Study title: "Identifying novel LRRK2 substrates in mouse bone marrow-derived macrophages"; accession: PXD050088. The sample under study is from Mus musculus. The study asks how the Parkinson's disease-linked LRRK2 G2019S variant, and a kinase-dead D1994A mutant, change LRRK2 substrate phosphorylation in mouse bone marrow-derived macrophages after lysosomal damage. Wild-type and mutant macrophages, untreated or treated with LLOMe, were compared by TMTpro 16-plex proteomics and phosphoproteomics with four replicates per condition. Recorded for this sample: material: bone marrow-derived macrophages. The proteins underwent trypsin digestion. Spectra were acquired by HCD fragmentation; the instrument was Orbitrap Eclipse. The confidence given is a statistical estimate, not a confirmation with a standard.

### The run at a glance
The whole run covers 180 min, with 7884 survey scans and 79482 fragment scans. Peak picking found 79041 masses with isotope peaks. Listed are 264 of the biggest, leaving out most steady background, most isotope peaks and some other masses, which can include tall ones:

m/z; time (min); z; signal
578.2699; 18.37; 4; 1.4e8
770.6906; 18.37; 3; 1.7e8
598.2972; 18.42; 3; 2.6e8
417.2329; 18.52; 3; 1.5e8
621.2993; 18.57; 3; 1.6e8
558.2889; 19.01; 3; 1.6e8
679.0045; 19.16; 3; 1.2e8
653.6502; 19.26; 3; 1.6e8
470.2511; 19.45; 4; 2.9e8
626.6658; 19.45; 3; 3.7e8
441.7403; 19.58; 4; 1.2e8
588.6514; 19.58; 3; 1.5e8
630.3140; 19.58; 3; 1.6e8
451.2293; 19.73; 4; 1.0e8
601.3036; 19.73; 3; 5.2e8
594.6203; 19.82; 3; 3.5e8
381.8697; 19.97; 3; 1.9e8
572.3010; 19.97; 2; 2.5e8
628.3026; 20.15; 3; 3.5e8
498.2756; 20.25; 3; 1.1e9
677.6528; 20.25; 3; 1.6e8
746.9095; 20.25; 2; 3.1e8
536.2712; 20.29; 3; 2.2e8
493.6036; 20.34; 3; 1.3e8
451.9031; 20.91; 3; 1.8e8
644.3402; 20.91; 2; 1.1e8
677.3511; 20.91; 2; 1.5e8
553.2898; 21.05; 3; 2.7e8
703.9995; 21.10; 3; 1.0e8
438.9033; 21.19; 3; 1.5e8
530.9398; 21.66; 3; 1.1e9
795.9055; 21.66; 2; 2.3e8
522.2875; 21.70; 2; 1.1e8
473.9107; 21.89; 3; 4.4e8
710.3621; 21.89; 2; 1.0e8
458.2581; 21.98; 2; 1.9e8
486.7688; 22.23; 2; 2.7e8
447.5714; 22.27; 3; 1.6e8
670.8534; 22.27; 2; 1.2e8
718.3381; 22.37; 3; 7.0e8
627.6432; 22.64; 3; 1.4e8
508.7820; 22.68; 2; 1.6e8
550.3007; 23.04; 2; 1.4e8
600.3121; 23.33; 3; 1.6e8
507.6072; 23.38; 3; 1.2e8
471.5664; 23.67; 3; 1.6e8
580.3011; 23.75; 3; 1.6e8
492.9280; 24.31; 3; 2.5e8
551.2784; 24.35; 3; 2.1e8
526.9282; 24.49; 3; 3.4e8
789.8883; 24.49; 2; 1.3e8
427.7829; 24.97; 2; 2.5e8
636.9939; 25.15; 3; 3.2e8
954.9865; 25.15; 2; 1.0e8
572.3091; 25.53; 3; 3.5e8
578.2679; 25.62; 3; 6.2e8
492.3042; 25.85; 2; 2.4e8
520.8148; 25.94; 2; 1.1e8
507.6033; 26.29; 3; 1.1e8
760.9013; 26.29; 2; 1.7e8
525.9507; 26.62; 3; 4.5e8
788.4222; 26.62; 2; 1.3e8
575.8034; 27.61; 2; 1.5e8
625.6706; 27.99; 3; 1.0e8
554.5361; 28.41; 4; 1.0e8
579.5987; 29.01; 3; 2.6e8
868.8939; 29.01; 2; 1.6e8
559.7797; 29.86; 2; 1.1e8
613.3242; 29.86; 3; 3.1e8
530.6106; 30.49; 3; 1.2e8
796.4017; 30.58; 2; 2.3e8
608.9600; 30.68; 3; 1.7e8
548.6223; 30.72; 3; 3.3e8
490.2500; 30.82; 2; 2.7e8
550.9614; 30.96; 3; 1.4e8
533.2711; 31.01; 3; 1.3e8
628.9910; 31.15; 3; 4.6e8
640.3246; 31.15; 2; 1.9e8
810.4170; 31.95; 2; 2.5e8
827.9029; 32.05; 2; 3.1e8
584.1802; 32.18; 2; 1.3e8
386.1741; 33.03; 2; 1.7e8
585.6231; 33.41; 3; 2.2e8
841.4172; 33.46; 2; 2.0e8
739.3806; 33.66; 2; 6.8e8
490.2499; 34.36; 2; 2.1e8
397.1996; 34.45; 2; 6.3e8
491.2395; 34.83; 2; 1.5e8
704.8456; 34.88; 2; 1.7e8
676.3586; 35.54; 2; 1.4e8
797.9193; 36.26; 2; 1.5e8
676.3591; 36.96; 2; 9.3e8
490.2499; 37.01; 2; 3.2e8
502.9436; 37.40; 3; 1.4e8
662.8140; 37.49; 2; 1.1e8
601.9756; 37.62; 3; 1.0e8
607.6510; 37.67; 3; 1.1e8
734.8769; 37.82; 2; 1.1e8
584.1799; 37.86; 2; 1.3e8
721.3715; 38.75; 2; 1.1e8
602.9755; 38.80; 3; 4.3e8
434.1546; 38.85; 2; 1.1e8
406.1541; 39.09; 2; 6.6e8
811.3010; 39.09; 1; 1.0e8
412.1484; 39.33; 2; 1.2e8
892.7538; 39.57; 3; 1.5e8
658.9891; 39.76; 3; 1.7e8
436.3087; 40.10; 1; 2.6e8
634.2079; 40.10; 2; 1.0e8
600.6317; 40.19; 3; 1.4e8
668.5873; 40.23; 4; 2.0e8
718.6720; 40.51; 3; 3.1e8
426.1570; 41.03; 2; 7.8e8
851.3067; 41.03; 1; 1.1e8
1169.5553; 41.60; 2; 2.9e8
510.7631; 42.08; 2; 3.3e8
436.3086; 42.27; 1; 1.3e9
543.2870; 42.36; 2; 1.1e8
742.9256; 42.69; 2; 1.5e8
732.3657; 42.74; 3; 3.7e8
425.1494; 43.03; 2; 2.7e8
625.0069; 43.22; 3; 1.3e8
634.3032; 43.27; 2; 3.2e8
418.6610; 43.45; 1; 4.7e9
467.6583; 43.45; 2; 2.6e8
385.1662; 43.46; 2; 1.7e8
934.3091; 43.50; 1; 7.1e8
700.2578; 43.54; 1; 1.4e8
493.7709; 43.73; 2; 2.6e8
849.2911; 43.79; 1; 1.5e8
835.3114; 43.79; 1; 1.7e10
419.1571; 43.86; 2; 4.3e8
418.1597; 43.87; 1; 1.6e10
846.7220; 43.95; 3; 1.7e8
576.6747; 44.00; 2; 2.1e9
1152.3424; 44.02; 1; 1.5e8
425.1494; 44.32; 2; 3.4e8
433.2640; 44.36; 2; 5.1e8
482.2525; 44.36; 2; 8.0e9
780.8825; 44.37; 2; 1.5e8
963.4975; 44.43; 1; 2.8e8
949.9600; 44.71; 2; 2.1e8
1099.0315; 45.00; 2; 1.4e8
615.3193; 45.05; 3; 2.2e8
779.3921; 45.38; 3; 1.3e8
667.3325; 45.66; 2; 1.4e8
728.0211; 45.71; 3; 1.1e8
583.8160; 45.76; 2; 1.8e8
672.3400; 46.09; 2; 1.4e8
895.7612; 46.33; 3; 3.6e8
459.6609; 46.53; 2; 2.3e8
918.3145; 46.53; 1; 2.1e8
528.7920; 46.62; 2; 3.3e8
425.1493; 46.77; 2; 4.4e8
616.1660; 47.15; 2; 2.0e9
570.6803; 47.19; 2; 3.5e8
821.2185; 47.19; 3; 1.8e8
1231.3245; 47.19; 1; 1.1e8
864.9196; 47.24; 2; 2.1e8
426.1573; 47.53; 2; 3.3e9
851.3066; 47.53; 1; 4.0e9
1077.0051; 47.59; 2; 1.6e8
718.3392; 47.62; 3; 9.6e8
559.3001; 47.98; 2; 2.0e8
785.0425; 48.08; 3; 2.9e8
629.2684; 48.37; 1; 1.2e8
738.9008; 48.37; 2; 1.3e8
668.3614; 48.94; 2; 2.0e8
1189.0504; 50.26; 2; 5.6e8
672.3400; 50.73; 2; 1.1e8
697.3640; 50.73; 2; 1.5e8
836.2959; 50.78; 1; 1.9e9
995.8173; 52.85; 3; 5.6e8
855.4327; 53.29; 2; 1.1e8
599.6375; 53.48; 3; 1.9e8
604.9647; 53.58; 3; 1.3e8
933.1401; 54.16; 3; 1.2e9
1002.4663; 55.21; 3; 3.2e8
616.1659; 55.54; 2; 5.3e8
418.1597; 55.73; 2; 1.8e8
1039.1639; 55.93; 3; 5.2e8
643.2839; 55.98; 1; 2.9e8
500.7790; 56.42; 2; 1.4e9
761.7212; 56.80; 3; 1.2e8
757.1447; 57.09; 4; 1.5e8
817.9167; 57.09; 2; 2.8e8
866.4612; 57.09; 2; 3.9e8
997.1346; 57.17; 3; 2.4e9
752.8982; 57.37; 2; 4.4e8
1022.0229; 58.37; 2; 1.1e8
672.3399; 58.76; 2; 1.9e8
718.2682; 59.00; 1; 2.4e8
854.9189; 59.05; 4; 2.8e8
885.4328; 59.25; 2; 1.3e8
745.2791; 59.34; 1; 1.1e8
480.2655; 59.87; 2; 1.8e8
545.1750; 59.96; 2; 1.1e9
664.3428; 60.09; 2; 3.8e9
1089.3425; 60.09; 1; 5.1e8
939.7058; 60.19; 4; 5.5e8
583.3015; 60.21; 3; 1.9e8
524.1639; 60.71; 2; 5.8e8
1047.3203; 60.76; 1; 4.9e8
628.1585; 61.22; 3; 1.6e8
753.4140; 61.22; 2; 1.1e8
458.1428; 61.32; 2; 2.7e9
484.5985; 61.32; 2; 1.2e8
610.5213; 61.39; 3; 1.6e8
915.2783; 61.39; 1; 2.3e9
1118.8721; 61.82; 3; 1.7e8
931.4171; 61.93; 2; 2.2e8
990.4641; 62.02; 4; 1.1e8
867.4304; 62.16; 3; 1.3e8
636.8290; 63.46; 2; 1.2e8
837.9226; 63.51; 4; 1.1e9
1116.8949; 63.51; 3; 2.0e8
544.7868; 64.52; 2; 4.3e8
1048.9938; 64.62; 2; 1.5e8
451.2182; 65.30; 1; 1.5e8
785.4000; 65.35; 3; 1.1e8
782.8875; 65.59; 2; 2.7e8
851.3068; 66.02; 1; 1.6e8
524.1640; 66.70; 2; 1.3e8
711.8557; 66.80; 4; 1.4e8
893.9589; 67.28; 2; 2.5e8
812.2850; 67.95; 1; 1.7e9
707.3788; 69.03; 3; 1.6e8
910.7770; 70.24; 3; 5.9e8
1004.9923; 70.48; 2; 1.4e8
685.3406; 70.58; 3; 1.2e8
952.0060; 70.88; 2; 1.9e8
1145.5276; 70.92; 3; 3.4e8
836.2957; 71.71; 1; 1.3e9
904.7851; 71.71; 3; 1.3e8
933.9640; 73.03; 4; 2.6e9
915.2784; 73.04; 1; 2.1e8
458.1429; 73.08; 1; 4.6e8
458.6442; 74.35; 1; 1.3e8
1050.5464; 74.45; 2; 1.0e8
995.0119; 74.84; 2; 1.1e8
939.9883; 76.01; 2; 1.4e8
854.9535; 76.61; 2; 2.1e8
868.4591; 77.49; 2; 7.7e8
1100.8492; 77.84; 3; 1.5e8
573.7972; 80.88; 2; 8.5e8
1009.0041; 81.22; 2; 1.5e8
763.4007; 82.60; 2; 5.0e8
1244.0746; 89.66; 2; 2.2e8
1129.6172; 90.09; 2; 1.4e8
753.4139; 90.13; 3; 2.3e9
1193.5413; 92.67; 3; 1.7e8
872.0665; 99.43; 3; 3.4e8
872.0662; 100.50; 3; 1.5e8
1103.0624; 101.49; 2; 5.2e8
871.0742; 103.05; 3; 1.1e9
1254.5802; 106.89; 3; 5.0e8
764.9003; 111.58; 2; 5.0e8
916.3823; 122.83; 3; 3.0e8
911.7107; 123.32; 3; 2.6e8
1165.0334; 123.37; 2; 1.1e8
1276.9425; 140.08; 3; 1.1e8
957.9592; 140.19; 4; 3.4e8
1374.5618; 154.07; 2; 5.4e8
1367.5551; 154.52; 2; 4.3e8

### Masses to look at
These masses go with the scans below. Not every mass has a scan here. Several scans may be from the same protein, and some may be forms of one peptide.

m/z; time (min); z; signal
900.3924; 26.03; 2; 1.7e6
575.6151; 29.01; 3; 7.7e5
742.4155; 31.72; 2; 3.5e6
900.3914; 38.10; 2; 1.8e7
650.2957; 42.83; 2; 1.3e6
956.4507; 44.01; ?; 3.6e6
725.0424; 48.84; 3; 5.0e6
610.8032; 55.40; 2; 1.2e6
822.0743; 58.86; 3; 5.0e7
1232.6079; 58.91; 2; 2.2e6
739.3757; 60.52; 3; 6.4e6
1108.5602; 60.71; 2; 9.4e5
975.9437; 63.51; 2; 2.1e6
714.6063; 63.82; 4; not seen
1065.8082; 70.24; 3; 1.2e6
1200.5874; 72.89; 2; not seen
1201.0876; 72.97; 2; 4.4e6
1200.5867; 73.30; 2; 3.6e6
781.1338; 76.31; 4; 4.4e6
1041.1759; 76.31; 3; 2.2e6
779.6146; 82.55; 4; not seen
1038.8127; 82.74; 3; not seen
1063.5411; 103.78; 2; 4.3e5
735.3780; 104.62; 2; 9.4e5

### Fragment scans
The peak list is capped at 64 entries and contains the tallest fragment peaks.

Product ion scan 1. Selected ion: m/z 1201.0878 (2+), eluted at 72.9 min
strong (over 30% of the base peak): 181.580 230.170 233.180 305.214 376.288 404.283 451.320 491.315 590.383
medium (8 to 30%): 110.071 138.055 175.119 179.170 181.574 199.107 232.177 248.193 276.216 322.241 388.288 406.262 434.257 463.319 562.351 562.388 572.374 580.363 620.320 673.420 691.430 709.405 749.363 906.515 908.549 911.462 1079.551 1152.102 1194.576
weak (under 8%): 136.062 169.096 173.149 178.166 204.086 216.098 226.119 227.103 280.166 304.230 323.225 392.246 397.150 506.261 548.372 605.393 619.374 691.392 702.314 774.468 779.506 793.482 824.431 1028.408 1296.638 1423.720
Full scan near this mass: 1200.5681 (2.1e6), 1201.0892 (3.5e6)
Marked peaks:
| m/z | ion |
|---|---|
| 451.32 | y1 +K[TMTpro] |
| 580.36 | y2 +E |
| 709.41 | y3 +E |
| 824.43 | y4 +D |
| 911.46 | y5 +S |
| 404.28 | b1 +[TMTpro]-V |
| 491.32 | b2 +S |
| 590.38 | b3 +V |
| 691.43 | b4 +T |
| 906.52 | b6 +TN |
| 562.35 | y2-H2O |
| 691.39 | y3-H2O |
| 1079.55 | y7-H3PO4 |
| 1194.58 | y8-H3PO4 |
| 572.37 | b3-H2O |
| 673.42 | b4-H2O |
| 774.47 | b5-H2O |
| 376.29 | a1 |
| 463.32 | a2 |
| 562.39 | a3 |
| 216.10 | internal-TN |
| 305.21 | whole tag |
Shortlist:
- [TMTpro]-VSVTTNTTDS[Phospho]VSDEEK[TMTpro] selected as M+1 (confidence 90%)
From: Dual E2 ubiquitin-conjugating enzyme/E3 ubiquitin-protein ligase BIRC6 (Birc6, O88738)

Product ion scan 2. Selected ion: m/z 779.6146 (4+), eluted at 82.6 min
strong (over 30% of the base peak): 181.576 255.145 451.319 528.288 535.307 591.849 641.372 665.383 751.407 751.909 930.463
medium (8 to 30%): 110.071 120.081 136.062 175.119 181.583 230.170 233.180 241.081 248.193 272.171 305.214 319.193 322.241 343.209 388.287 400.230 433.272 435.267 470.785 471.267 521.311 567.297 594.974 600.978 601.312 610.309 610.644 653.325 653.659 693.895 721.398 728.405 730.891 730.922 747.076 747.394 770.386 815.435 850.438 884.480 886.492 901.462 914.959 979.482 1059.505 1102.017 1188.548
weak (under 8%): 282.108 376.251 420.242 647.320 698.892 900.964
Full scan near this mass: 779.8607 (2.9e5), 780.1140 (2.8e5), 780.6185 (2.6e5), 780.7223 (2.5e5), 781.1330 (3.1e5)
Marked peaks:
| m/z | ion |
|---|---|
| 175.12 | y1 +R |
| 272.17 | y2 +P |
| 343.21 | y3 +A |
| 400.23 | y4 +G |
| 471.27 | y5 +A |
| 528.29 | y6 +G |
| 641.37 | y7 +L |
| 728.41 | y8 +S |
| 815.44 | y9 +S |
| 930.46 | y10 +D |
| 1059.51 | y11 +E |
| 1188.55 | y12 +E |
| 435.27 | b5^2+ |
| 470.79 | b6^2+ +A |
| 535.31 | b7^2+ +E |
| 591.85 | b8^2+ +L |
| 665.38 | b9^2+ +F |
| 693.90 | b10^2+ +G |
| 751.41 | b11^2+ +D |
| 255.15 | y2-NH3 |
| 850.44 | b13-H3PO4^2+ |
| 914.96 | b14-H3PO4^2+ |
| 979.48 | b15-H3PO4^2+ |
| 110.07 | H immonium |
| 120.08 | F immonium |
| 305.21 | whole tag |
| 751.91 | b11^2+ M+1 |
Shortlist:
- [TMTpro]-RALSHAELFGDES[Phospho]EEEDSSLGAGAPR selected as M+1 (confidence 99%)
From: RNA exonuclease 1 homolog (Rexo1, Q7TT28)

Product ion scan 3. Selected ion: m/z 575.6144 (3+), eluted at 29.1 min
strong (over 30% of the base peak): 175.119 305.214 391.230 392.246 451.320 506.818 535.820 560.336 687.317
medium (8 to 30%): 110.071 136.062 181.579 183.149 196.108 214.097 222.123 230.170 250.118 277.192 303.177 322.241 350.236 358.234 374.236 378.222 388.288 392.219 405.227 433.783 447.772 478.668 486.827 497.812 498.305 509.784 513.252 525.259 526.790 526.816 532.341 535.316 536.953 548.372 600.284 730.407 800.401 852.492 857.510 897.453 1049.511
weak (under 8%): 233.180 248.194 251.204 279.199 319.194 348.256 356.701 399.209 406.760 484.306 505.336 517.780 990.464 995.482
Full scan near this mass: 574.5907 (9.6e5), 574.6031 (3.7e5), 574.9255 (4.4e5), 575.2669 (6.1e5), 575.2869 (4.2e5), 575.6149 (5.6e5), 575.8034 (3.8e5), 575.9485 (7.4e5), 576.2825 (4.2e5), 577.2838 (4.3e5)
Marked peaks:
| m/z | ion |
|---|---|
| 175.12 | y1 +R |
| 399.21 | y3 +SH |
| 513.25 | y4 +N |
| 600.28 | y5 +S |
| 687.32 | y6 +S |
| 800.40 | y7 +I |
| 897.45 | y8 +P |
| 392.25 | b1 +[TMTpro]-S |
| 560.34 | b3 +PA |
| 730.41 | b5-H3PO4 |
| 532.34 | a3 |
| 110.07 | H immonium |
| 305.21 | whole tag |
Shortlist:
- [TMTpro]-SPATS[Phospho]PISSNSHR (confidence 90%)
- [TMTpro]-SPAT[Phospho]SPISSNSHR (confidence 10%)
From: Dual E2 ubiquitin-conjugating enzyme/E3 ubiquitin-protein ligase BIRC6 (Birc6, O88738)

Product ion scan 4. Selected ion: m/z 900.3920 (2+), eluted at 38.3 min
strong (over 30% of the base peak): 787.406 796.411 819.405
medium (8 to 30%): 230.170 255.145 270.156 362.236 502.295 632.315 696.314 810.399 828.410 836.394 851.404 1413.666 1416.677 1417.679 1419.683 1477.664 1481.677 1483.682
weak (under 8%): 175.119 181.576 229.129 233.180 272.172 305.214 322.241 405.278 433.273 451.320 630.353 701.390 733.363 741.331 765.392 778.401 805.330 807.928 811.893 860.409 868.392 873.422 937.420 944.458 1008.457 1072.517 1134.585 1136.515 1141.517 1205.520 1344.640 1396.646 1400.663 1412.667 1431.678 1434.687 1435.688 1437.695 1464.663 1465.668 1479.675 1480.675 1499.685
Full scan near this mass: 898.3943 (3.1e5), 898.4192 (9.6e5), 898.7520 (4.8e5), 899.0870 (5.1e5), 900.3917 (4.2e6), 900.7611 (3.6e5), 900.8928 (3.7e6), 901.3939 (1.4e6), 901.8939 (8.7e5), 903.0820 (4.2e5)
Marked peaks:
| m/z | ion |
|---|---|
| 175.12 | y1 +R |
| 272.17 | y2 +P |
| 696.31 | y6 |
| 362.24 | b1 +[TMTpro]-G |
| 433.27 | b2 +A |
| 255.15 | y2-NH3 |
| 632.32 | y6-CH4SO |
| 733.36 | y7-CH4SO |
| 937.42 | y9-CH4SO |
| 1008.46 | y10-CH4SO |
| 1136.52 | y11-CH4SO |
| 502.30 | b3-H3PO4 |
| 630.35 | b4-H3PO4 |
| 701.39 | b5-H3PO4 |
| 405.28 | a2 |
| 851.40 | prec-H3PO4^2+ |
| 868.39 | prec-CH4SO^2+ |
| 305.21 | whole tag |
Shortlist:
- [TMTpro]-GAS[Phospho]QAGM[Oxidation]TGYGM[Oxidation]PR (confidence 90%)
From: Transgelin-2 (Tagln2, Q9WVA4) (or a close relative)

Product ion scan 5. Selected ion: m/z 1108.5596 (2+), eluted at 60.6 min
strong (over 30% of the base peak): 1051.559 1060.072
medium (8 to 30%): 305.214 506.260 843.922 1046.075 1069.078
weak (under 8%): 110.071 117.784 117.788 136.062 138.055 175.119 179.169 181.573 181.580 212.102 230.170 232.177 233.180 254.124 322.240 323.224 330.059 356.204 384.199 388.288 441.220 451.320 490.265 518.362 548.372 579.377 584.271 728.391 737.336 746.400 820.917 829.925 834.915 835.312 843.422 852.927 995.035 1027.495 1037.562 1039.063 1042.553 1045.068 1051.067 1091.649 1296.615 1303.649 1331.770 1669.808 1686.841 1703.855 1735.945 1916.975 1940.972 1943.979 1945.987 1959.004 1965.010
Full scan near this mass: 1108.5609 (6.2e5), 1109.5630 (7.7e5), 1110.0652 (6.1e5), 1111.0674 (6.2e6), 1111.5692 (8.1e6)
Marked peaks:
| m/z | ion |
|---|---|
| 451.32 | y1 +K[TMTpro] |
| 579.38 | y2 +Q |
| 1091.65 | y6 |
| 384.20 | b3 +[Acetyl]-ANR |
| 441.22 | b4 +G |
| 1027.50 | b10-H3PO4 |
| 356.20 | a3 |
| 305.21 | whole tag |
Shortlist:
- [Acetyl]-ANRGPSYGLS[Phospho]REVQQK[TMTpro] (confidence 50%)
- [Acetyl]-ANRGPS[Phospho]YGLSREVQQK[TMTpro] (confidence 30%)
- [Acetyl]-ANRGPSY[Phospho]GLSREVQQK[TMTpro] (confidence 5%)
From: Transgelin-2 (Tagln2, Q9WVA4)

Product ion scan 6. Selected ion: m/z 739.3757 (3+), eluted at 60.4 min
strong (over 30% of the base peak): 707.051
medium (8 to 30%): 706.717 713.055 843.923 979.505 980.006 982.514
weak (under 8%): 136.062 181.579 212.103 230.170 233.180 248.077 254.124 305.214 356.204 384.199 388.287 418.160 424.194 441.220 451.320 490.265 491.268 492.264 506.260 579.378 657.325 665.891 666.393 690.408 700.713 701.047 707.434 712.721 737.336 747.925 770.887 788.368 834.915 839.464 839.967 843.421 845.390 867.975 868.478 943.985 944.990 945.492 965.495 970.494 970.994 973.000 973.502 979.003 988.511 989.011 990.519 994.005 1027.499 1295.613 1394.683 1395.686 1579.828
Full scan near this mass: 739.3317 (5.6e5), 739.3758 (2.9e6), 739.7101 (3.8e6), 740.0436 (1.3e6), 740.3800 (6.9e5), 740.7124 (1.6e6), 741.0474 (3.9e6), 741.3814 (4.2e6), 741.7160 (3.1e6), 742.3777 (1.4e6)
Marked peaks:
| m/z | ion |
|---|---|
| 451.32 | y1 +K[TMTpro] |
| 579.38 | y2 +Q |
| 707.43 | y3 +Q |
| 384.20 | b3 +[Acetyl]-ANR |
| 441.22 | b4 +G |
| 788.37 | b7 +PSY |
| 845.39 | b8 +G |
| 690.41 | y3-NH3 |
| 665.89 | y9-H3PO4^2+ |
| 839.46 | y12-H3PO4^2+ |
| 867.98 | y13-H3PO4^2+ |
| 424.19 | b4-NH3 |
| 1027.50 | b10-H3PO4 |
| 356.20 | a3 |
| 706.72 | prec-H3PO4^3+ |
| 305.21 | whole tag |
| 666.39 | y9-H3PO4^2+ M+1 |
Shortlist:
- [Acetyl]-ANRGPSYGLS[Phospho]REVQQK[TMTpro] (confidence 99%)
From: Transgelin-2 (Tagln2, Q9WVA4)

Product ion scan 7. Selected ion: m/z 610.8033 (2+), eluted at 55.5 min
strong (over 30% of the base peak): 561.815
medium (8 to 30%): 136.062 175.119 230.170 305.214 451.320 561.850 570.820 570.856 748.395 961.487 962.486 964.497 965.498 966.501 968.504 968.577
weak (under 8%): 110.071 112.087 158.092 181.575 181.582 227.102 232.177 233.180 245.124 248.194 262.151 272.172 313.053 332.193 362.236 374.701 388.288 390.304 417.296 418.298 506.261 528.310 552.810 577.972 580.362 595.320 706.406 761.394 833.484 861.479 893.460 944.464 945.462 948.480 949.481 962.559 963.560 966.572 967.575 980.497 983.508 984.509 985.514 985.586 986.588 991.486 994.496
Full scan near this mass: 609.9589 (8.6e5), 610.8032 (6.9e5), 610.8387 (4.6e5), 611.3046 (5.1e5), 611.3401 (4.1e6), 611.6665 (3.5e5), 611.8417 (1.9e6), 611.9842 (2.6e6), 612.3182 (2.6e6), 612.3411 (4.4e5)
Marked peaks:
| m/z | ion |
|---|---|
| 175.12 | y1 +R |
| 262.15 | y2 +S |
| 595.32 | y5 +YGL |
| 362.24 | b1 +[TMTpro]-G |
| 158.09 | y1-NH3 |
| 245.12 | y2-NH3 |
| 761.39 | y7-H3PO4 |
| 528.31 | b3-H3PO4 |
| 748.40 | b5-H3PO4 |
| 861.48 | b6-H3PO4 |
| 561.82 | prec-H3PO4^2+ |
| 112.09 | R-NH3 immonium |
| 305.21 | whole tag |
Shortlist:
- [TMTpro]-GPS[Phospho]YGLSR (confidence 99%)
From: Transgelin-2 (Tagln2, Q9WVA4) (or a close relative)

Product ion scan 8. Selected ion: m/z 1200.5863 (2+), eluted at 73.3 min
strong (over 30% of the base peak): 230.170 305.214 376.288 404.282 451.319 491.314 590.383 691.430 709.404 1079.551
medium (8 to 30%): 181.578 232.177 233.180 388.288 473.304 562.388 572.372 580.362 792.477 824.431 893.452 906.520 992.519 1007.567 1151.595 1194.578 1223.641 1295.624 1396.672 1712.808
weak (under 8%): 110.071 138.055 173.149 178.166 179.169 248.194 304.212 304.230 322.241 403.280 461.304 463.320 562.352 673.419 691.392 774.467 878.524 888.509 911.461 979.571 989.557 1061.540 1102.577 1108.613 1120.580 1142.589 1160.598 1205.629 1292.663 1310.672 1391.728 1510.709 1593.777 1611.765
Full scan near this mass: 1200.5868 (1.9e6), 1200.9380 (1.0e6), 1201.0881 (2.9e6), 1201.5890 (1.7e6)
Marked peaks:
| m/z | ion |
|---|---|
| 451.32 | y1 +K[TMTpro] |
| 580.36 | y2 +E |
| 709.40 | y3 +E |
| 824.43 | y4 +D |
| 404.28 | b1 +[TMTpro]-V |
| 491.31 | b2 +S |
| 590.38 | b3 +V |
| 691.43 | b4 +T |
| 792.48 | b5 +T |
| 906.52 | b6 +N |
| 1007.57 | b7 +T |
| 1108.61 | b8 +T |
| 1223.64 | b9 +D |
| 1310.67 | b10 +S |
| 562.35 | y2-H2O |
| 691.39 | y3-H2O |
| 893.45 | y5-H3PO4 |
| 992.52 | y6-H3PO4 |
| 1079.55 | y7-H3PO4 |
| 1194.58 | y8-H3PO4 |
| 1295.62 | y9-H3PO4 |
| 1396.67 | y10-H3PO4 |
| 1510.71 | y11-H3PO4 |
| 1611.77 | y12-H3PO4 |
| 1712.81 | y13-H3PO4 |
| 473.30 | b2-H2O |
| 572.37 | b3-H2O |
| 673.42 | b4-H2O |
| 774.47 | b5-H2O |
| 888.51 | b6-H2O |
| 989.56 | b7-H2O |
| 1205.63 | b9-H2O |
| 1292.66 | b10-H2O |
| 1391.73 | b11-H2O |
| 1593.78 | b13-H3PO4 |
| 376.29 | a1 |
| 463.32 | a2 |
| 562.39 | a3 |
| 878.52 | a6 |
| 979.57 | a7 |
| 1151.60 | prec-H3PO4^2+ |
| 305.21 | whole tag |
Shortlist:
- [TMTpro]-VSVTTNTTDSVS[Phospho]DEEK[TMTpro] (confidence 95%)
From: Dual E2 ubiquitin-conjugating enzyme/E3 ubiquitin-protein ligase BIRC6 (Birc6, O88738)

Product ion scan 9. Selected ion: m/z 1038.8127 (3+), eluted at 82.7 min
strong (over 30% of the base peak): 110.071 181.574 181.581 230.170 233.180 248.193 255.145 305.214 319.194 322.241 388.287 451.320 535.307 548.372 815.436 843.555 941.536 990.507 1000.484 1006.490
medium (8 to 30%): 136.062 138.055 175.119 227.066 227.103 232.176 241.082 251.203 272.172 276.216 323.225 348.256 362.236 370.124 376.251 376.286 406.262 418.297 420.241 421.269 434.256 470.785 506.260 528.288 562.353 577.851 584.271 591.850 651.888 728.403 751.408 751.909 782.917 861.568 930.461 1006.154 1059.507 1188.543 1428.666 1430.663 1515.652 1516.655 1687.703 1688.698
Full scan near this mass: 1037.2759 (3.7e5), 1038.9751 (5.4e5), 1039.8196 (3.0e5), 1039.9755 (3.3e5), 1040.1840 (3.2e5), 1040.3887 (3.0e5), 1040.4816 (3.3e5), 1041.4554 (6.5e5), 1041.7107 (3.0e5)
Marked peaks:
| m/z | ion |
|---|---|
| 175.12 | y1 +R |
| 272.17 | y2 +P |
| 528.29 | y6 |
| 728.40 | y8 +SL |
| 815.44 | y9 +S |
| 930.46 | y10 +D |
| 1059.51 | y11 +E |
| 1188.54 | y12 +E |
| 323.23 | b3^2+ +[TMTpro]-RAL |
| 470.79 | b6^2+ +SHA |
| 535.31 | b7^2+ +E |
| 591.85 | b8^2+ +L |
| 751.41 | b11^2+ +FGD |
| 255.15 | y2-NH3 |
| 1515.65 | y15-H3PO4 |
| 1687.70 | y17-H3PO4 |
| 1006.15 | prec-H3PO4^3+ |
| 110.07 | H immonium |
| 305.21 | whole tag |
| 751.91 | b11^2+ M+1 |
| 1006.49 | prec-H3PO4^3+ M+1 |
| 1516.66 | y15-H3PO4 M+1 |
| 1688.70 | y17-H3PO4 M+1 |
Shortlist:
- [TMTpro]-RALSHAELFGDES[Phospho]EEEDSSLGAGAPR (confidence 99%)
From: RNA exonuclease 1 homolog (Rexo1, Q7TT28)

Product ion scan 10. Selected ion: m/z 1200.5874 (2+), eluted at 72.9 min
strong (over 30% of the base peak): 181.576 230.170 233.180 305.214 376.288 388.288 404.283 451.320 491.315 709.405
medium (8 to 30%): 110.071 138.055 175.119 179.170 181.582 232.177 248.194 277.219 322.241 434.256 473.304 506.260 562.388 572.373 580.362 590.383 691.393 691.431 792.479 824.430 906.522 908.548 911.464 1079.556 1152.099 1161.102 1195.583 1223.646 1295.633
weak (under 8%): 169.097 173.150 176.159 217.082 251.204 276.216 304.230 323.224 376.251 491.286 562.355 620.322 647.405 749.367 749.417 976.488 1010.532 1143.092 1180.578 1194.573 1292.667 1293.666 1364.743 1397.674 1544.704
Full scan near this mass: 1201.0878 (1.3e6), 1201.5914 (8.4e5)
The same precursor as scan 8 and at about the same time. A modification may sit on another residue here, which would move the fragments between the two sites. Shared peaks include scan 8's b4, b5, b6, b9, y1, y2, y3 and y4.
Marked peaks:
| m/z | ion |
|---|---|
| 451.32 | y1 +K[TMTpro] |
| 580.36 | y2 +E |
| 709.41 | y3 +E |
| 824.43 | y4 +D |
| 911.46 | y5 +S |
| 1010.53 | y6 +V |
| 404.28 | b1 +[TMTpro]-V |
| 491.32 | b2 +S |
| 590.38 | b3 +V |
| 691.43 | b4 +T |
| 792.48 | b5 +T |
| 906.52 | b6 +N |
| 1223.65 | b9 +TTD |
| 562.36 | y2-H2O |
| 691.39 | y3-H2O |
| 1079.56 | y7-H3PO4 |
| 1194.57 | y8-H3PO4 |
| 1295.63 | y9-H3PO4 |
| 473.30 | b2-H2O |
| 572.37 | b3-H2O |
| 1292.67 | b10-H3PO4 |
| 376.29 | a1 |
| 562.39 | a3 |
| 217.08 | internal-TD |
| 305.21 | whole tag |
| 1195.58 | y8-H3PO4 M+1 |
| 1293.67 | b10-H3PO4 M+1 |
Shortlist:
- [TMTpro]-VSVTTNTTDS[Phospho]VSDEEK[TMTpro] (confidence 99%)
From: Dual E2 ubiquitin-conjugating enzyme/E3 ubiquitin-protein ligase BIRC6 (Birc6, O88738)

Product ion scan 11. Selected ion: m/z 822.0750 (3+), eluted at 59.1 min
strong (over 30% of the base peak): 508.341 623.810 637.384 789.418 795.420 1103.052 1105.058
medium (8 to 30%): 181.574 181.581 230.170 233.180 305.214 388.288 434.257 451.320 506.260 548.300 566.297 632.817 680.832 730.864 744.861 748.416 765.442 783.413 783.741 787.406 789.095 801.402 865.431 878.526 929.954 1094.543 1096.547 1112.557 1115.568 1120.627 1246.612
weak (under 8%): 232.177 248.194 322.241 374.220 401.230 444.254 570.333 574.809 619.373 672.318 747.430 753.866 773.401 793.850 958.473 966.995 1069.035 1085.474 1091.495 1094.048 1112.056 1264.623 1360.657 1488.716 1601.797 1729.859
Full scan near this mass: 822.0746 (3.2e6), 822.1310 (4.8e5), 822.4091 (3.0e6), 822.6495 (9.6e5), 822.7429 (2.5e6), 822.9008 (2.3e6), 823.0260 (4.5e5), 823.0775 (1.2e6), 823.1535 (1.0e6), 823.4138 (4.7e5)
Marked peaks:
| m/z | ion |
|---|---|
| 451.32 | y1 +K[TMTpro] |
| 508.34 | y2 +G |
| 637.38 | y3 +E |
| 765.44 | y4 +Q |
| 878.53 | y5 +L |
| 1120.63 | y7 +NQ |
| 434.26 | b1 +[TMTpro]-E |
| 548.30 | b2 +N |
| 401.23 | b4^2+ +PR |
| 793.85 | b10^2+ |
| 619.37 | y3-H2O |
| 747.43 | y4-H2O |
| 748.42 | y4-NH3 |
| 374.22 | y4-H2O^2+ |
| 967.00 | y14-H3PO4^2+ |
| 566.30 | b7-H3PO4^2+ |
| 1246.61 | b8-H3PO4 |
| 623.81 | b8-H3PO4^2+ |
| 1360.66 | b9-H3PO4 |
| 680.83 | b9-H3PO4^2+ |
| 1488.72 | b10-H3PO4 |
| 744.86 | b10-H3PO4^2+ |
| 1601.80 | b11-H3PO4 |
| 801.40 | b11-H3PO4^2+ |
| 1729.86 | b12-H3PO4 |
| 865.43 | b12-H3PO4^2+ |
| 929.95 | b13-H3PO4^2+ |
| 958.47 | b14-H3PO4^2+ |
| 789.42 | prec-H3PO4^3+ |
| 305.21 | whole tag |
Shortlist:
- [TMTpro]-ENPRNFS[Phospho]DNQLQEGK[TMTpro] (confidence 99%)
From: Transgelin-2 (Tagln2, Q9WVA4)

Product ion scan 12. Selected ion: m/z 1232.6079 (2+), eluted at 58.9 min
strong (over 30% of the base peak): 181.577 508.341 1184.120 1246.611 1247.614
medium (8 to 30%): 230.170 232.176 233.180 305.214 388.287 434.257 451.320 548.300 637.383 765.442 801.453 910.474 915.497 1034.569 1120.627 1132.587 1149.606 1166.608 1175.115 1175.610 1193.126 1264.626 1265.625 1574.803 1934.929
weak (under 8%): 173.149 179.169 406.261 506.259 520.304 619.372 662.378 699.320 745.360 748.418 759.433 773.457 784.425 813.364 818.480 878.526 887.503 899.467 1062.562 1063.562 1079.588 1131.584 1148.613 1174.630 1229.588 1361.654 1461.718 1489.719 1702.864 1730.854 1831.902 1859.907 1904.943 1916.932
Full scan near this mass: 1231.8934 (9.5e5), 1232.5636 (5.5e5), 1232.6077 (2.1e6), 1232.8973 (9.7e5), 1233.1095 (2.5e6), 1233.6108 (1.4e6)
Same neutral mass as scan 11, in a different charge state and at about the same time. Shared peaks include scan 11's b1, b2, y1, y2, y3, y4, y5 and y7.
Marked peaks:
| m/z | ion |
|---|---|
| 451.32 | y1 +K[TMTpro] |
| 508.34 | y2 +G |
| 637.38 | y3 +E |
| 765.44 | y4 +Q |
| 878.53 | y5 +L |
| 1120.63 | y7 +NQ |
| 1916.93 | y13 |
| 434.26 | b1 +[TMTpro]-E |
| 548.30 | b2 +N |
| 801.45 | b4 +PR |
| 915.50 | b5 +N |
| 1062.56 | b6 +F |
| 619.37 | y3-H2O |
| 748.42 | y4-NH3 |
| 784.43 | b4-NH3 |
| 1131.58 | b7-H3PO4 |
| 1246.61 | b8-H3PO4 |
| 406.26 | a1 |
| 520.30 | a2 |
| 773.46 | a4 |
| 887.50 | a5 |
| 1034.57 | a6 |
| 305.21 | whole tag |
| 1063.56 | b6 M+1 |
| 1247.61 | b8-H3PO4 M+1 |
Shortlist:
- [TMTpro]-ENPRNFS[Phospho]DNQLQEGK[TMTpro] (confidence 99%)
From: Transgelin-2 (Tagln2, Q9WVA4)

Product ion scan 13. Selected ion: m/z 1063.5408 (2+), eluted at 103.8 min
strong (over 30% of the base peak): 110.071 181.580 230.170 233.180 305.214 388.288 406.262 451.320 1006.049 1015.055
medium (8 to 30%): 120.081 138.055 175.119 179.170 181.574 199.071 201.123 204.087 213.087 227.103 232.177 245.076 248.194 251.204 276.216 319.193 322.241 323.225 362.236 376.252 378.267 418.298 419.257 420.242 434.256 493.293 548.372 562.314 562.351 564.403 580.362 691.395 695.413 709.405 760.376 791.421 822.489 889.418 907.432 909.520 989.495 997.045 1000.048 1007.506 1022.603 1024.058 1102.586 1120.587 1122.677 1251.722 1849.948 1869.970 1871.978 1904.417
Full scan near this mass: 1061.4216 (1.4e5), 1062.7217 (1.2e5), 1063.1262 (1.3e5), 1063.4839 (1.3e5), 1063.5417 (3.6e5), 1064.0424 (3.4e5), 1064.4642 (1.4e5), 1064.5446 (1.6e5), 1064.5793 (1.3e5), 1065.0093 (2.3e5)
Marked peaks:
| m/z | ion |
|---|---|
| 451.32 | y1 +K[TMTpro] |
| 580.36 | y2 +E |
| 709.41 | y3 +E |
| 822.49 | y4 +L |
| 909.52 | y5 +S |
| 1022.60 | y6 +L |
| 406.26 | b1 +[TMTpro]-T |
| 493.29 | b2 +S |
| 562.35 | y2-H2O |
| 691.40 | y3-H2O |
| 562.31 | b3-H3PO4 |
| 907.43 | b6-H3PO4 |
| 378.27 | a1 |
| 305.21 | whole tag |
Shortlist:
- [TMTpro]-TSS[Phospho]TDEVLSLEEK[TMTpro] (confidence 80%)
- [TMTpro]-TSST[Phospho]DEVLSLEEK[TMTpro] (confidence 20%)
From: Isoform E47 of Transcription factor E2-alpha (Tcf3, P15806-2)

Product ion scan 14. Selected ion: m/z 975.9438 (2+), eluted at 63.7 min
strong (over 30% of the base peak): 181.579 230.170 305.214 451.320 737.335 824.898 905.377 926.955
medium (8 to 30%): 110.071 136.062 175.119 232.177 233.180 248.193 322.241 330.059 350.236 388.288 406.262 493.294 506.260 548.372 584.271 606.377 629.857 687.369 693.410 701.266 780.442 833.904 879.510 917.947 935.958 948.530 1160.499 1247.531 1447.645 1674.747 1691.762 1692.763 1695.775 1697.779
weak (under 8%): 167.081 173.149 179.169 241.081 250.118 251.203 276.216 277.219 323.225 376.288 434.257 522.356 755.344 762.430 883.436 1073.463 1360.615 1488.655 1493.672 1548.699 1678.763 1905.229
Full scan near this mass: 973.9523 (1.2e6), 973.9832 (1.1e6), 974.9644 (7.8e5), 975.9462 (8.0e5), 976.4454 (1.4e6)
Marked peaks:
| m/z | ion |
|---|---|
| 905.38 | y8 |
| 406.26 | b1 +[TMTpro]-T |
| 493.29 | b2 +S |
| 606.38 | b3 +L |
| 693.41 | b4 +S |
| 780.44 | b5 +S |
| 879.51 | b6 +V |
| 1073.46 | y10-H3PO4 |
| 1160.50 | y11-H3PO4 |
| 1247.53 | y12-H3PO4 |
| 1360.62 | y13-H3PO4 |
| 1447.65 | y14-H3PO4 |
| 762.43 | b5-H2O |
| 948.53 | b7-H3PO4 |
| 629.86 | b10-H3PO4^2+ |
| 687.37 | b11-H3PO4^2+ |
| 824.90 | b13-H3PO4^2+ |
| 926.96 | prec-H3PO4^2+ |
| 701.27 | internal-PGRDC[Carbamidomethyl]D |
| 305.21 | whole tag |
Shortlist:
- [TMTpro]-TSLSSVS[Phospho]PGRDC[Carbamidomethyl]DVS (confidence 99%)
From: E3 ubiquitin-protein ligase Topors (Topors, Q80Z37)

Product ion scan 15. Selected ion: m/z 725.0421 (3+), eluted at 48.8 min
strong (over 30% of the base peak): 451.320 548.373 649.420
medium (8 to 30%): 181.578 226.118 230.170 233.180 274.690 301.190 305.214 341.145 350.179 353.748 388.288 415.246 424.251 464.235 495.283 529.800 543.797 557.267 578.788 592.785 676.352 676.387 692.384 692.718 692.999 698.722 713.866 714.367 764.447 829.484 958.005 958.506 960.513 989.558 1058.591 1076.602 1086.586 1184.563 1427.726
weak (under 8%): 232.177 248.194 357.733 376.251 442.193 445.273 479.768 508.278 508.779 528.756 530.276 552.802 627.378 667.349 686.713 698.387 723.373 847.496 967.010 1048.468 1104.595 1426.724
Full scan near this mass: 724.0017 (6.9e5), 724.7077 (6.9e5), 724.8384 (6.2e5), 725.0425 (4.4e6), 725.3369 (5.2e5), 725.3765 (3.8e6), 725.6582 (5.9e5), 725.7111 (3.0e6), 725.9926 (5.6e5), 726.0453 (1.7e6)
Marked peaks:
| m/z | ion |
|---|---|
| 451.32 | y1 +K[TMTpro] |
| 548.37 | y2 +P |
| 274.69 | y2^2+ |
| 649.42 | y3 +T |
| 764.45 | y4 +D |
| 989.56 | y6 +PQ |
| 495.28 | y6^2+ |
| 376.25 | b1 +[TMTpro]-A |
| 350.18 | b3^2+ +RS[Phospho] |
| 464.24 | b5^2+ +LD |
| 528.76 | b6^2+ +E |
| 557.27 | b7^2+ +G |
| 1184.56 | b8 +A |
| 592.79 | b8^2+ |
| 301.19 | b3-H3PO4^2+ |
| 357.73 | b4-H3PO4^2+ |
| 829.48 | b5-H3PO4 |
| 415.25 | b5-H3PO4^2+ |
| 479.77 | b6-H3PO4^2+ |
| 508.28 | b7-H3PO4^2+ |
| 1086.59 | b8-H3PO4 |
| 543.80 | b8-H3PO4^2+ |
| 1426.72 | b11-H3PO4 |
| 713.87 | b11-H3PO4^2+ |
| 692.38 | prec-H3PO4^3+ |
| 226.12 | internal-PQ |
| 341.15 | internal-PQD |
| 442.19 | internal-PQDT |
| 305.21 | whole tag |
| 508.78 | b7-H3PO4^2+ M+1 |
| 714.37 | b11-H3PO4^2+ M+1 |
| 1427.73 | b11-H3PO4 M+1 |
Shortlist:
- [TMTpro]-ARS[Phospho]LDEGAPQDTPK[TMTpro] (confidence 99%)
From: RNA exonuclease 1 homolog (Rexo1, Q7TT28)

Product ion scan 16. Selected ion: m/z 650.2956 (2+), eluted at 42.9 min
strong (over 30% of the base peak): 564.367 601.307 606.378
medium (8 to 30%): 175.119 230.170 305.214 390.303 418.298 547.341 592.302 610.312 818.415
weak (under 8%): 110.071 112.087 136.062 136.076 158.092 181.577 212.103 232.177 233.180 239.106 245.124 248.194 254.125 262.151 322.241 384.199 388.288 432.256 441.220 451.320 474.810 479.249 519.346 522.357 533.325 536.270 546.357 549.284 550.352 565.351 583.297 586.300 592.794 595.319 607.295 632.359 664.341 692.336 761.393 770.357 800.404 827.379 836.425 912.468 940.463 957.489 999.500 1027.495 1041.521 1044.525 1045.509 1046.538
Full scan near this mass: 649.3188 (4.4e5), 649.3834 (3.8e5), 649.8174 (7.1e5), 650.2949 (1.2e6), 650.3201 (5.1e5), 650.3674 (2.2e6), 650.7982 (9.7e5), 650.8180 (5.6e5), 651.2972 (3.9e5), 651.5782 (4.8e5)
Compared with scan 7, this peptide measures about 78.98 Da heavier. Shared peaks include that scan's y1, y2 and y5. Shifted by that mass: that scan's b1 to 441.22 (b4 here).
Marked peaks:
| m/z | ion |
|---|---|
| 175.12 | y1 +R |
| 262.15 | y2 +S |
| 432.26 | y4 +GL |
| 595.32 | y5 +Y |
| 384.20 | b3 +[Acetyl]-ANR |
| 441.22 | b4 +G |
| 158.09 | y1-NH3 |
| 245.12 | y2-NH3 |
| 664.34 | y6-H3PO4 |
| 761.39 | y7-H3PO4 |
| 818.42 | y8-H3PO4 |
| 607.30 | b6-H3PO4 |
| 770.36 | b7-H3PO4 |
| 827.38 | b8-H3PO4 |
| 940.46 | b9-H3PO4 |
| 1027.50 | b10-H3PO4 |
| 601.31 | prec-H3PO4^2+ |
| 112.09 | R-NH3 immonium |
| 136.08 | Y immonium |
Shortlist:
- [Acetyl]-ANRGPS[Phospho]YGLSR (confidence 99%)
From: Transgelin-2 (Tagln2, Q9WVA4) (or a close relative)

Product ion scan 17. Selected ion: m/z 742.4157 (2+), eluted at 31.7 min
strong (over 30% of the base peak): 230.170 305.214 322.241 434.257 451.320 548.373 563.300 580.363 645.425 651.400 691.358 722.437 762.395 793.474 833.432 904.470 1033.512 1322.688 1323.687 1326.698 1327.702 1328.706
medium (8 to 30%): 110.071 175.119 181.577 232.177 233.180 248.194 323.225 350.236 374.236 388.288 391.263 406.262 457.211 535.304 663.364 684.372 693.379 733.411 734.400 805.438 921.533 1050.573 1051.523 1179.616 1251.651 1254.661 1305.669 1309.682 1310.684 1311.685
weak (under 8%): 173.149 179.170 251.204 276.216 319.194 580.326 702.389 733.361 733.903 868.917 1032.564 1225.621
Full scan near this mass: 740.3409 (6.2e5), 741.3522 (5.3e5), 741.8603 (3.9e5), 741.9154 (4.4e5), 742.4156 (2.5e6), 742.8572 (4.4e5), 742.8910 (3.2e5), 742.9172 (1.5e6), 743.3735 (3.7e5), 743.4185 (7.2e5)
Marked peaks:
| m/z | ion |
|---|---|
| 451.32 | y1 +K[TMTpro] |
| 580.36 | y2 +E |
| 651.40 | y3 +A |
| 722.44 | y4 +A |
| 793.47 | y5 +A |
| 921.53 | y6 +Q |
| 1050.57 | y7 +E |
| 434.26 | b1 +[TMTpro]-E |
| 563.30 | b2 +E |
| 691.36 | b3 +Q |
| 762.40 | b4 +A |
| 833.43 | b5 +A |
| 904.47 | b6 +A |
| 1033.51 | b7 +E |
| 1032.56 | y7-H2O |
| 406.26 | a1 |
| 535.30 | a2 |
| 663.36 | a3 |
| 734.40 | a4 |
| 805.44 | a5 |
| 733.41 | prec-H2O^2+ |
| 733.90 | prec-NH3^2+ |
| 305.21 | whole tag |
Shortlist:
- [TMTpro]-EEQAAAEK[TMTpro] (confidence 99%)
From: Small ribosomal subunit protein uS2 (Rpsa, P14206)

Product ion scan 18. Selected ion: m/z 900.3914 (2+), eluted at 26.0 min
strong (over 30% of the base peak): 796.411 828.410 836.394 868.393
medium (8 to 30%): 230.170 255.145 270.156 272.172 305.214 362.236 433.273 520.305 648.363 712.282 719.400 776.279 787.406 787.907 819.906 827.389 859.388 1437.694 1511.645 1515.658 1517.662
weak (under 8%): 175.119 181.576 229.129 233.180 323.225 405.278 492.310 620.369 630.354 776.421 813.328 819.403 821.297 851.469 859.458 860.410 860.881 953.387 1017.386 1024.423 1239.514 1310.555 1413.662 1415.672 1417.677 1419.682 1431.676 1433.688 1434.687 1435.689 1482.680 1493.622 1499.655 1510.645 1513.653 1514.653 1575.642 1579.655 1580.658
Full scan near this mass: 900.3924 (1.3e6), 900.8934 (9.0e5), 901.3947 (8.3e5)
The same precursor as scan 4, but 12 min earlier. A modification may sit on another residue here, which would move the fragments between the two sites. The peaks in common include scan 4's b1, b2, y1 and y2.
Marked peaks:
| m/z | ion |
|---|---|
| 175.12 | y1 +R |
| 272.17 | y2 +P |
| 776.28 | y6 |
| 362.24 | b1 +[TMTpro]-G |
| 433.27 | b2 +A |
| 520.31 | b3 +S |
| 648.36 | b4 +Q |
| 719.40 | b5 +A |
| 776.42 | b6 +G |
| 255.15 | y2-NH3 |
| 712.28 | y6-CH4SO |
| 813.33 | y7-CH4SO |
| 1017.39 | y9-CH4SO |
| 630.35 | b4-H2O |
| 859.46 | b7-CH4SO |
| 405.28 | a2 |
| 492.31 | a3 |
| 620.37 | a4 |
| 868.39 | prec-CH4SO^2+ |
| 305.21 | whole tag |
Shortlist:
- [TMTpro]-GASQAGM[Oxidation]TGY[Phospho]GM[Oxidation]PR (confidence 85%)
- [TMTpro]-GASQAGM[Oxidation]T[Phospho]GYGM[Oxidation]PR (confidence 10%)
From: Transgelin-2 (Tagln2, Q9WVA4) (or a close relative)

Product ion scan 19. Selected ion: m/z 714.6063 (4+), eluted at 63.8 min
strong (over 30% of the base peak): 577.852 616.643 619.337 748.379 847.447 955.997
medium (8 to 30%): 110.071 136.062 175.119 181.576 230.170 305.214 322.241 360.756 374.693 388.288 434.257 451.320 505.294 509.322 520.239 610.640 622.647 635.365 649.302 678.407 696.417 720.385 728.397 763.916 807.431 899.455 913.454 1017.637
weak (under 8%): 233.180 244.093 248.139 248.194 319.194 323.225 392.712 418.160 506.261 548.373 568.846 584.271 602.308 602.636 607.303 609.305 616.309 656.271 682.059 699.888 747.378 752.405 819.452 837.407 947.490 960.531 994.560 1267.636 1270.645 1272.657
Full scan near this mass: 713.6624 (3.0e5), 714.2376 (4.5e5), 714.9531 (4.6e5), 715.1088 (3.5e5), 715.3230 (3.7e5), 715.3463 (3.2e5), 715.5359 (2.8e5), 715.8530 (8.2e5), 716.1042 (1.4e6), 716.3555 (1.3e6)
Marked peaks:
| m/z | ion |
|---|---|
| 451.32 | y1 +K[TMTpro] |
| 360.76 | y3^2+ +LR |
| 1017.64 | y6 +PAE |
| 509.32 | y6^2+ |
| 577.85 | y7^2+ +H |
| 635.37 | y8^2+ +D |
| 699.89 | y9^2+ +E |
| 728.40 | y10^2+ +G |
| 763.92 | y11^2+ +A |
| 807.43 | y12^2+ +S |
| 434.26 | b1 +[TMTpro]-E |
| 505.29 | b2 +A |
| 619.34 | b3 +N |
| 748.38 | b4 +E |
| 847.45 | b5 +V |
| 960.53 | b6 +L |
| 568.85 | y7-H2O^2+ |
| 899.46 | y14-H3PO4^2+ |
| 956.00 | y15-H3PO4^2+ |
| 602.31 | b3-NH3 |
| 720.39 | a4 |
| 819.45 | a5 |
| 244.09 | internal-NE |
| 110.07 | H immonium |
| 305.21 | whole tag |
Shortlist:
- [TMTpro]-EANEVLS[Phospho]DSAGEDHPAELRK[TMTpro] (confidence 85%)
- [TMTpro]-EANEVLSDS[Phospho]AGEDHPAELRK[TMTpro] (confidence 10%)
From: Microrchidia 2A (Morc2a, Q6PCN6)

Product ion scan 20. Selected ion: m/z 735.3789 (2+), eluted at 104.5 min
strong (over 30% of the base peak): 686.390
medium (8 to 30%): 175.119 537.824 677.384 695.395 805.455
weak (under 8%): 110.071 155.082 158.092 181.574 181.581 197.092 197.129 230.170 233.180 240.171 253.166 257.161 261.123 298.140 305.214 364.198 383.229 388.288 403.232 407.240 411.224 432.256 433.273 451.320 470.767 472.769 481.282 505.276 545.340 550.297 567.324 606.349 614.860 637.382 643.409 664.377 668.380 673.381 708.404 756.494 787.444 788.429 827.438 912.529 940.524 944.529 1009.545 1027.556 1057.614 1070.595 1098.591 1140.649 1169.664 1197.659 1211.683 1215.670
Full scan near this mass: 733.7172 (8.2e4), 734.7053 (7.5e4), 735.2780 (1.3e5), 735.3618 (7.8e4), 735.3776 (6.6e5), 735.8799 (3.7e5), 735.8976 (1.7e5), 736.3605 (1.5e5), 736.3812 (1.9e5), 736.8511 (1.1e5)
Marked peaks:
| m/z | ion |
|---|---|
| 175.12 | y1 +R |
| 432.26 | y4 +SAV |
| 545.34 | y5 +L |
| 708.40 | y6 +Y |
| 805.46 | y7 +P |
| 403.23 | y7^2+ |
| 481.28 | y8^2+ +R |
| 537.82 | y9^2+ +L |
| 158.09 | y1-NH3 |
| 257.16 | y2-NH3 |
| 787.44 | y7-H2O |
| 788.43 | y7-NH3 |
| 944.53 | y8-NH3 |
| 472.77 | y8-NH3^2+ |
| 1057.61 | y9-NH3 |
| 614.86 | y11-H3PO4^2+ |
| 197.09 | b2-H2O |
| 298.14 | b3-H3PO4 |
| 411.22 | b4-H3PO4 |
| 567.32 | b5-H3PO4 |
| 664.38 | b6-H3PO4 |
| 827.44 | b7-H3PO4 |
| 940.52 | b8-H3PO4 |
| 470.77 | b8-H3PO4^2+ |
| 1027.56 | b9-H3PO4 |
| 1098.59 | b10-H3PO4 |
| 1197.66 | b11-H3PO4 |
| 686.39 | prec-H3PO4^2+ |
| 261.12 | internal-PY |
Shortlist:
- [Acetyl]-TAT[Phospho]LRPYLSAVR (confidence 85%)
- [Acetyl]-T[Phospho]ATLRPYLSAVR (confidence 15%)
From: Actin-related protein 2/3 complex subunit 4 (Arpc4, P59999)

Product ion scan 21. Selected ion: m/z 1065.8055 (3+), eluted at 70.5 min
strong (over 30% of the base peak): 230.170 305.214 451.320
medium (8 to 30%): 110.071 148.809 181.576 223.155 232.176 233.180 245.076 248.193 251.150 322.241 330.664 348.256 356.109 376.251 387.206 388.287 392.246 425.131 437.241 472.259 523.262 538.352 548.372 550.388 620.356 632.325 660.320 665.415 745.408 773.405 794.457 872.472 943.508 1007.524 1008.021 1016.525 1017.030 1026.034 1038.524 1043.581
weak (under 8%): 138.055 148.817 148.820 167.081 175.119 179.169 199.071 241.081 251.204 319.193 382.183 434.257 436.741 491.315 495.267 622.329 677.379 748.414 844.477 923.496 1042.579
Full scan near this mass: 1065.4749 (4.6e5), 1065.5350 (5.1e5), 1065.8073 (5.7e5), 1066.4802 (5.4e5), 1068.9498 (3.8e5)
Marked peaks:
| m/z | ion |
|---|---|
| 175.12 | y1 +R |
| 632.33 | y5 |
| 745.41 | y6 +L |
| 844.48 | y7 +V |
| 376.25 | b1 +[TMTpro]-A |
| 348.26 | a1 |
Shortlist:
- [TMTpro]-APPTY[Phospho]DTVMEMEY[Phospho]LDMVLNETLR (confidence 40%)
From: Cytochrome P450 3A11 (Cyp3a11, Q64459) (or a close relative), if the peptide is right

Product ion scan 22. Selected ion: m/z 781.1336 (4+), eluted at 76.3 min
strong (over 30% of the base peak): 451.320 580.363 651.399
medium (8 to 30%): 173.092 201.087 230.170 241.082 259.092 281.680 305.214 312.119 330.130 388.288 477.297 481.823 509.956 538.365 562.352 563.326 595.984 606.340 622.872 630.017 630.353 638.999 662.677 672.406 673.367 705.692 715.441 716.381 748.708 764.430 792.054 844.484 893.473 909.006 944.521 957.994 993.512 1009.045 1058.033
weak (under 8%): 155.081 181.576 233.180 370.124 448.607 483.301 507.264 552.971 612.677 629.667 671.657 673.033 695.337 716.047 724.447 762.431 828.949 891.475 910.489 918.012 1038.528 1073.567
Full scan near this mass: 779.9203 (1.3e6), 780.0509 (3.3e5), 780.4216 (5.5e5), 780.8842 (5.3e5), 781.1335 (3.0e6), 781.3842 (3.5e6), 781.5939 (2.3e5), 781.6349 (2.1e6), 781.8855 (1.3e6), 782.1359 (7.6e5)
Marked peaks:
| m/z | ion |
|---|---|
| 451.32 | y1 +K[TMTpro] |
| 580.36 | y2 +E |
| 651.40 | y3 +A |
| 1038.53 | y6 +EEE |
| 622.87 | b5^2+ |
| 672.41 | b6^2+ +V |
| 448.61 | b6^3+ |
| 671.66 | b11^3+ |
| 695.34 | b12^3+ +A |
| 562.35 | y2-H2O |
| 281.68 | y2-H2O^2+ |
| 762.43 | y4-H2O |
| 891.48 | y5-H2O |
| 481.82 | b3-H3PO4^2+ |
| 538.37 | b4-H3PO4^2+ |
| 764.43 | b8-H3PO4^2+ |
| 828.95 | b9-H3PO4^2+ |
| 893.47 | b10-H3PO4^2+ |
| 957.99 | b11-H3PO4^2+ |
| 993.51 | b12-H3PO4^2+ |
| 1058.03 | b13-H3PO4^2+ |
| 173.09 | internal-EA-CO |
| 201.09 | internal-EA |
| 241.08 | internal-EE-H2O |
| 259.09 | internal-EE |
| 312.12 | internal-EEA-H2O |
| 330.13 | internal-EEA |
| 305.21 | whole tag |
Shortlist:
- [TMTpro]-K[TMTpro]RS[Phospho]LAVS[Phospho]DEEEAEEEAEK[TMTpro] (confidence 99%)
From: Microrchidia 2A (Morc2a, Q6PCN6)

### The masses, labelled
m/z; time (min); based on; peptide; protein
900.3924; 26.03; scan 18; [TMTpro]-GASQAGM[Oxidation]TGY[Phospho]GM[Oxidation]PR (site uncertain); Tagln2 (or a close relative)
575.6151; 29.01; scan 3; [TMTpro]-SPATS[Phospho]PISSNSHR (site uncertain); Birc6
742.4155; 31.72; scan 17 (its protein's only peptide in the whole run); [TMTpro]-EEQAAAEK[TMTpro]; Rpsa (rests on one peptide)
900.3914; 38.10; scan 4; [TMTpro]-GAS[Phospho]QAGM[Oxidation]TGYGM[Oxidation]PR; Tagln2 (or a close relative)
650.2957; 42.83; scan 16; [Acetyl]-ANRGPS[Phospho]YGLSR; Tagln2 (or a close relative)
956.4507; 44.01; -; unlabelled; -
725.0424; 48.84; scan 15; [TMTpro]-ARS[Phospho]LDEGAPQDTPK[TMTpro]; Rexo1
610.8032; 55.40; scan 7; [TMTpro]-GPS[Phospho]YGLSR; Tagln2 (or a close relative)
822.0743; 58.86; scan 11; [TMTpro]-ENPRNFS[Phospho]DNQLQEGK[TMTpro]; Tagln2
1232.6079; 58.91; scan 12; [TMTpro]-ENPRNFS[Phospho]DNQLQEGK[TMTpro]; Tagln2
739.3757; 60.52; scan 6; [Acetyl]-ANRGPSYGLS[Phospho]REVQQK[TMTpro]; Tagln2
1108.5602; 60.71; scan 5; [Acetyl]-ANRGPSYGLS[Phospho]REVQQK[TMTpro] (site uncertain); Tagln2
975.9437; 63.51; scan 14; [TMTpro]-TSLSSVS[Phospho]PGRDC[Carbamidomethyl]DVS; Topors
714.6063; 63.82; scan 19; [TMTpro]-EANEVLS[Phospho]DSAGEDHPAELRK[TMTpro] (site uncertain); Morc2a
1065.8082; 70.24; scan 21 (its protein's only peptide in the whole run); [TMTpro]-APPTY[Phospho]DTVMEMEY[Phospho]LDMVLNETLR (only a guess); Cyp3a11 (or a close relative), if the peptide is right (rests on one peptide)
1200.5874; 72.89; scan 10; [TMTpro]-VSVTTNTTDS[Phospho]VSDEEK[TMTpro]; Birc6
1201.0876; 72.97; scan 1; [TMTpro]-VSVTTNTTDS[Phospho]VSDEEK[TMTpro] selected as M+1; Birc6
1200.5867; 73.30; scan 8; [TMTpro]-VSVTTNTTDSVS[Phospho]DEEK[TMTpro]; Birc6
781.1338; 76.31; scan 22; [TMTpro]-K[TMTpro]RS[Phospho]LAVS[Phospho]DEEEAEEEAEK[TMTpro]; Morc2a
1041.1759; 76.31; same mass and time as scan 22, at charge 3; [TMTpro]-K[TMTpro]RS[Phospho]LAVS[Phospho]DEEEAEEEAEK[TMTpro]; Morc2a
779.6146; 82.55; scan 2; [TMTpro]-RALSHAELFGDES[Phospho]EEEDSSLGAGAPR selected as M+1; Rexo1
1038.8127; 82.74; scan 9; [TMTpro]-RALSHAELFGDES[Phospho]EEEDSSLGAGAPR; Rexo1
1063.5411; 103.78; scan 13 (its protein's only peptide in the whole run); [TMTpro]-TSS[Phospho]TDEVLSLEEK[TMTpro] (site uncertain); Tcf3 (rests on one peptide)
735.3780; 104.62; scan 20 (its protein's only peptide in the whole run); [Acetyl]-TAT[Phospho]LRPYLSAVR (site uncertain); Arpc4 (rests on one peptide)

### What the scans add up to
- Scans 1, 3, 8 and 10: 2 peptides of Dual E2 ubiquitin-conjugating enzyme/E3 ubiquitin-protein ligase BIRC6 (Birc6, O88738). These scans cover residues 580-592 and 2967-2982 of its 4882 residues.
- Scans 2, 9 and 15: 2 peptides of RNA exonuclease 1 homolog (Rexo1, Q7TT28). These scans cover residues 485-498 and 502-527 of its 1213 residues.
- Scans 4, 5, 6, 7, 11, 12, 16 and 18: 5 peptides of Transgelin-2 (Tagln2, Q9WVA4). These scans cover residues 2-17, 157-171 and 183-196 of its 199 residues. 3 of the peptides could also come from a close relative.
- Scans 19 and 22: 2 peptides of Microrchidia 2A (Morc2a, Q6PCN6). These scans cover residues 673-690 and 708-727 of its 969 residues.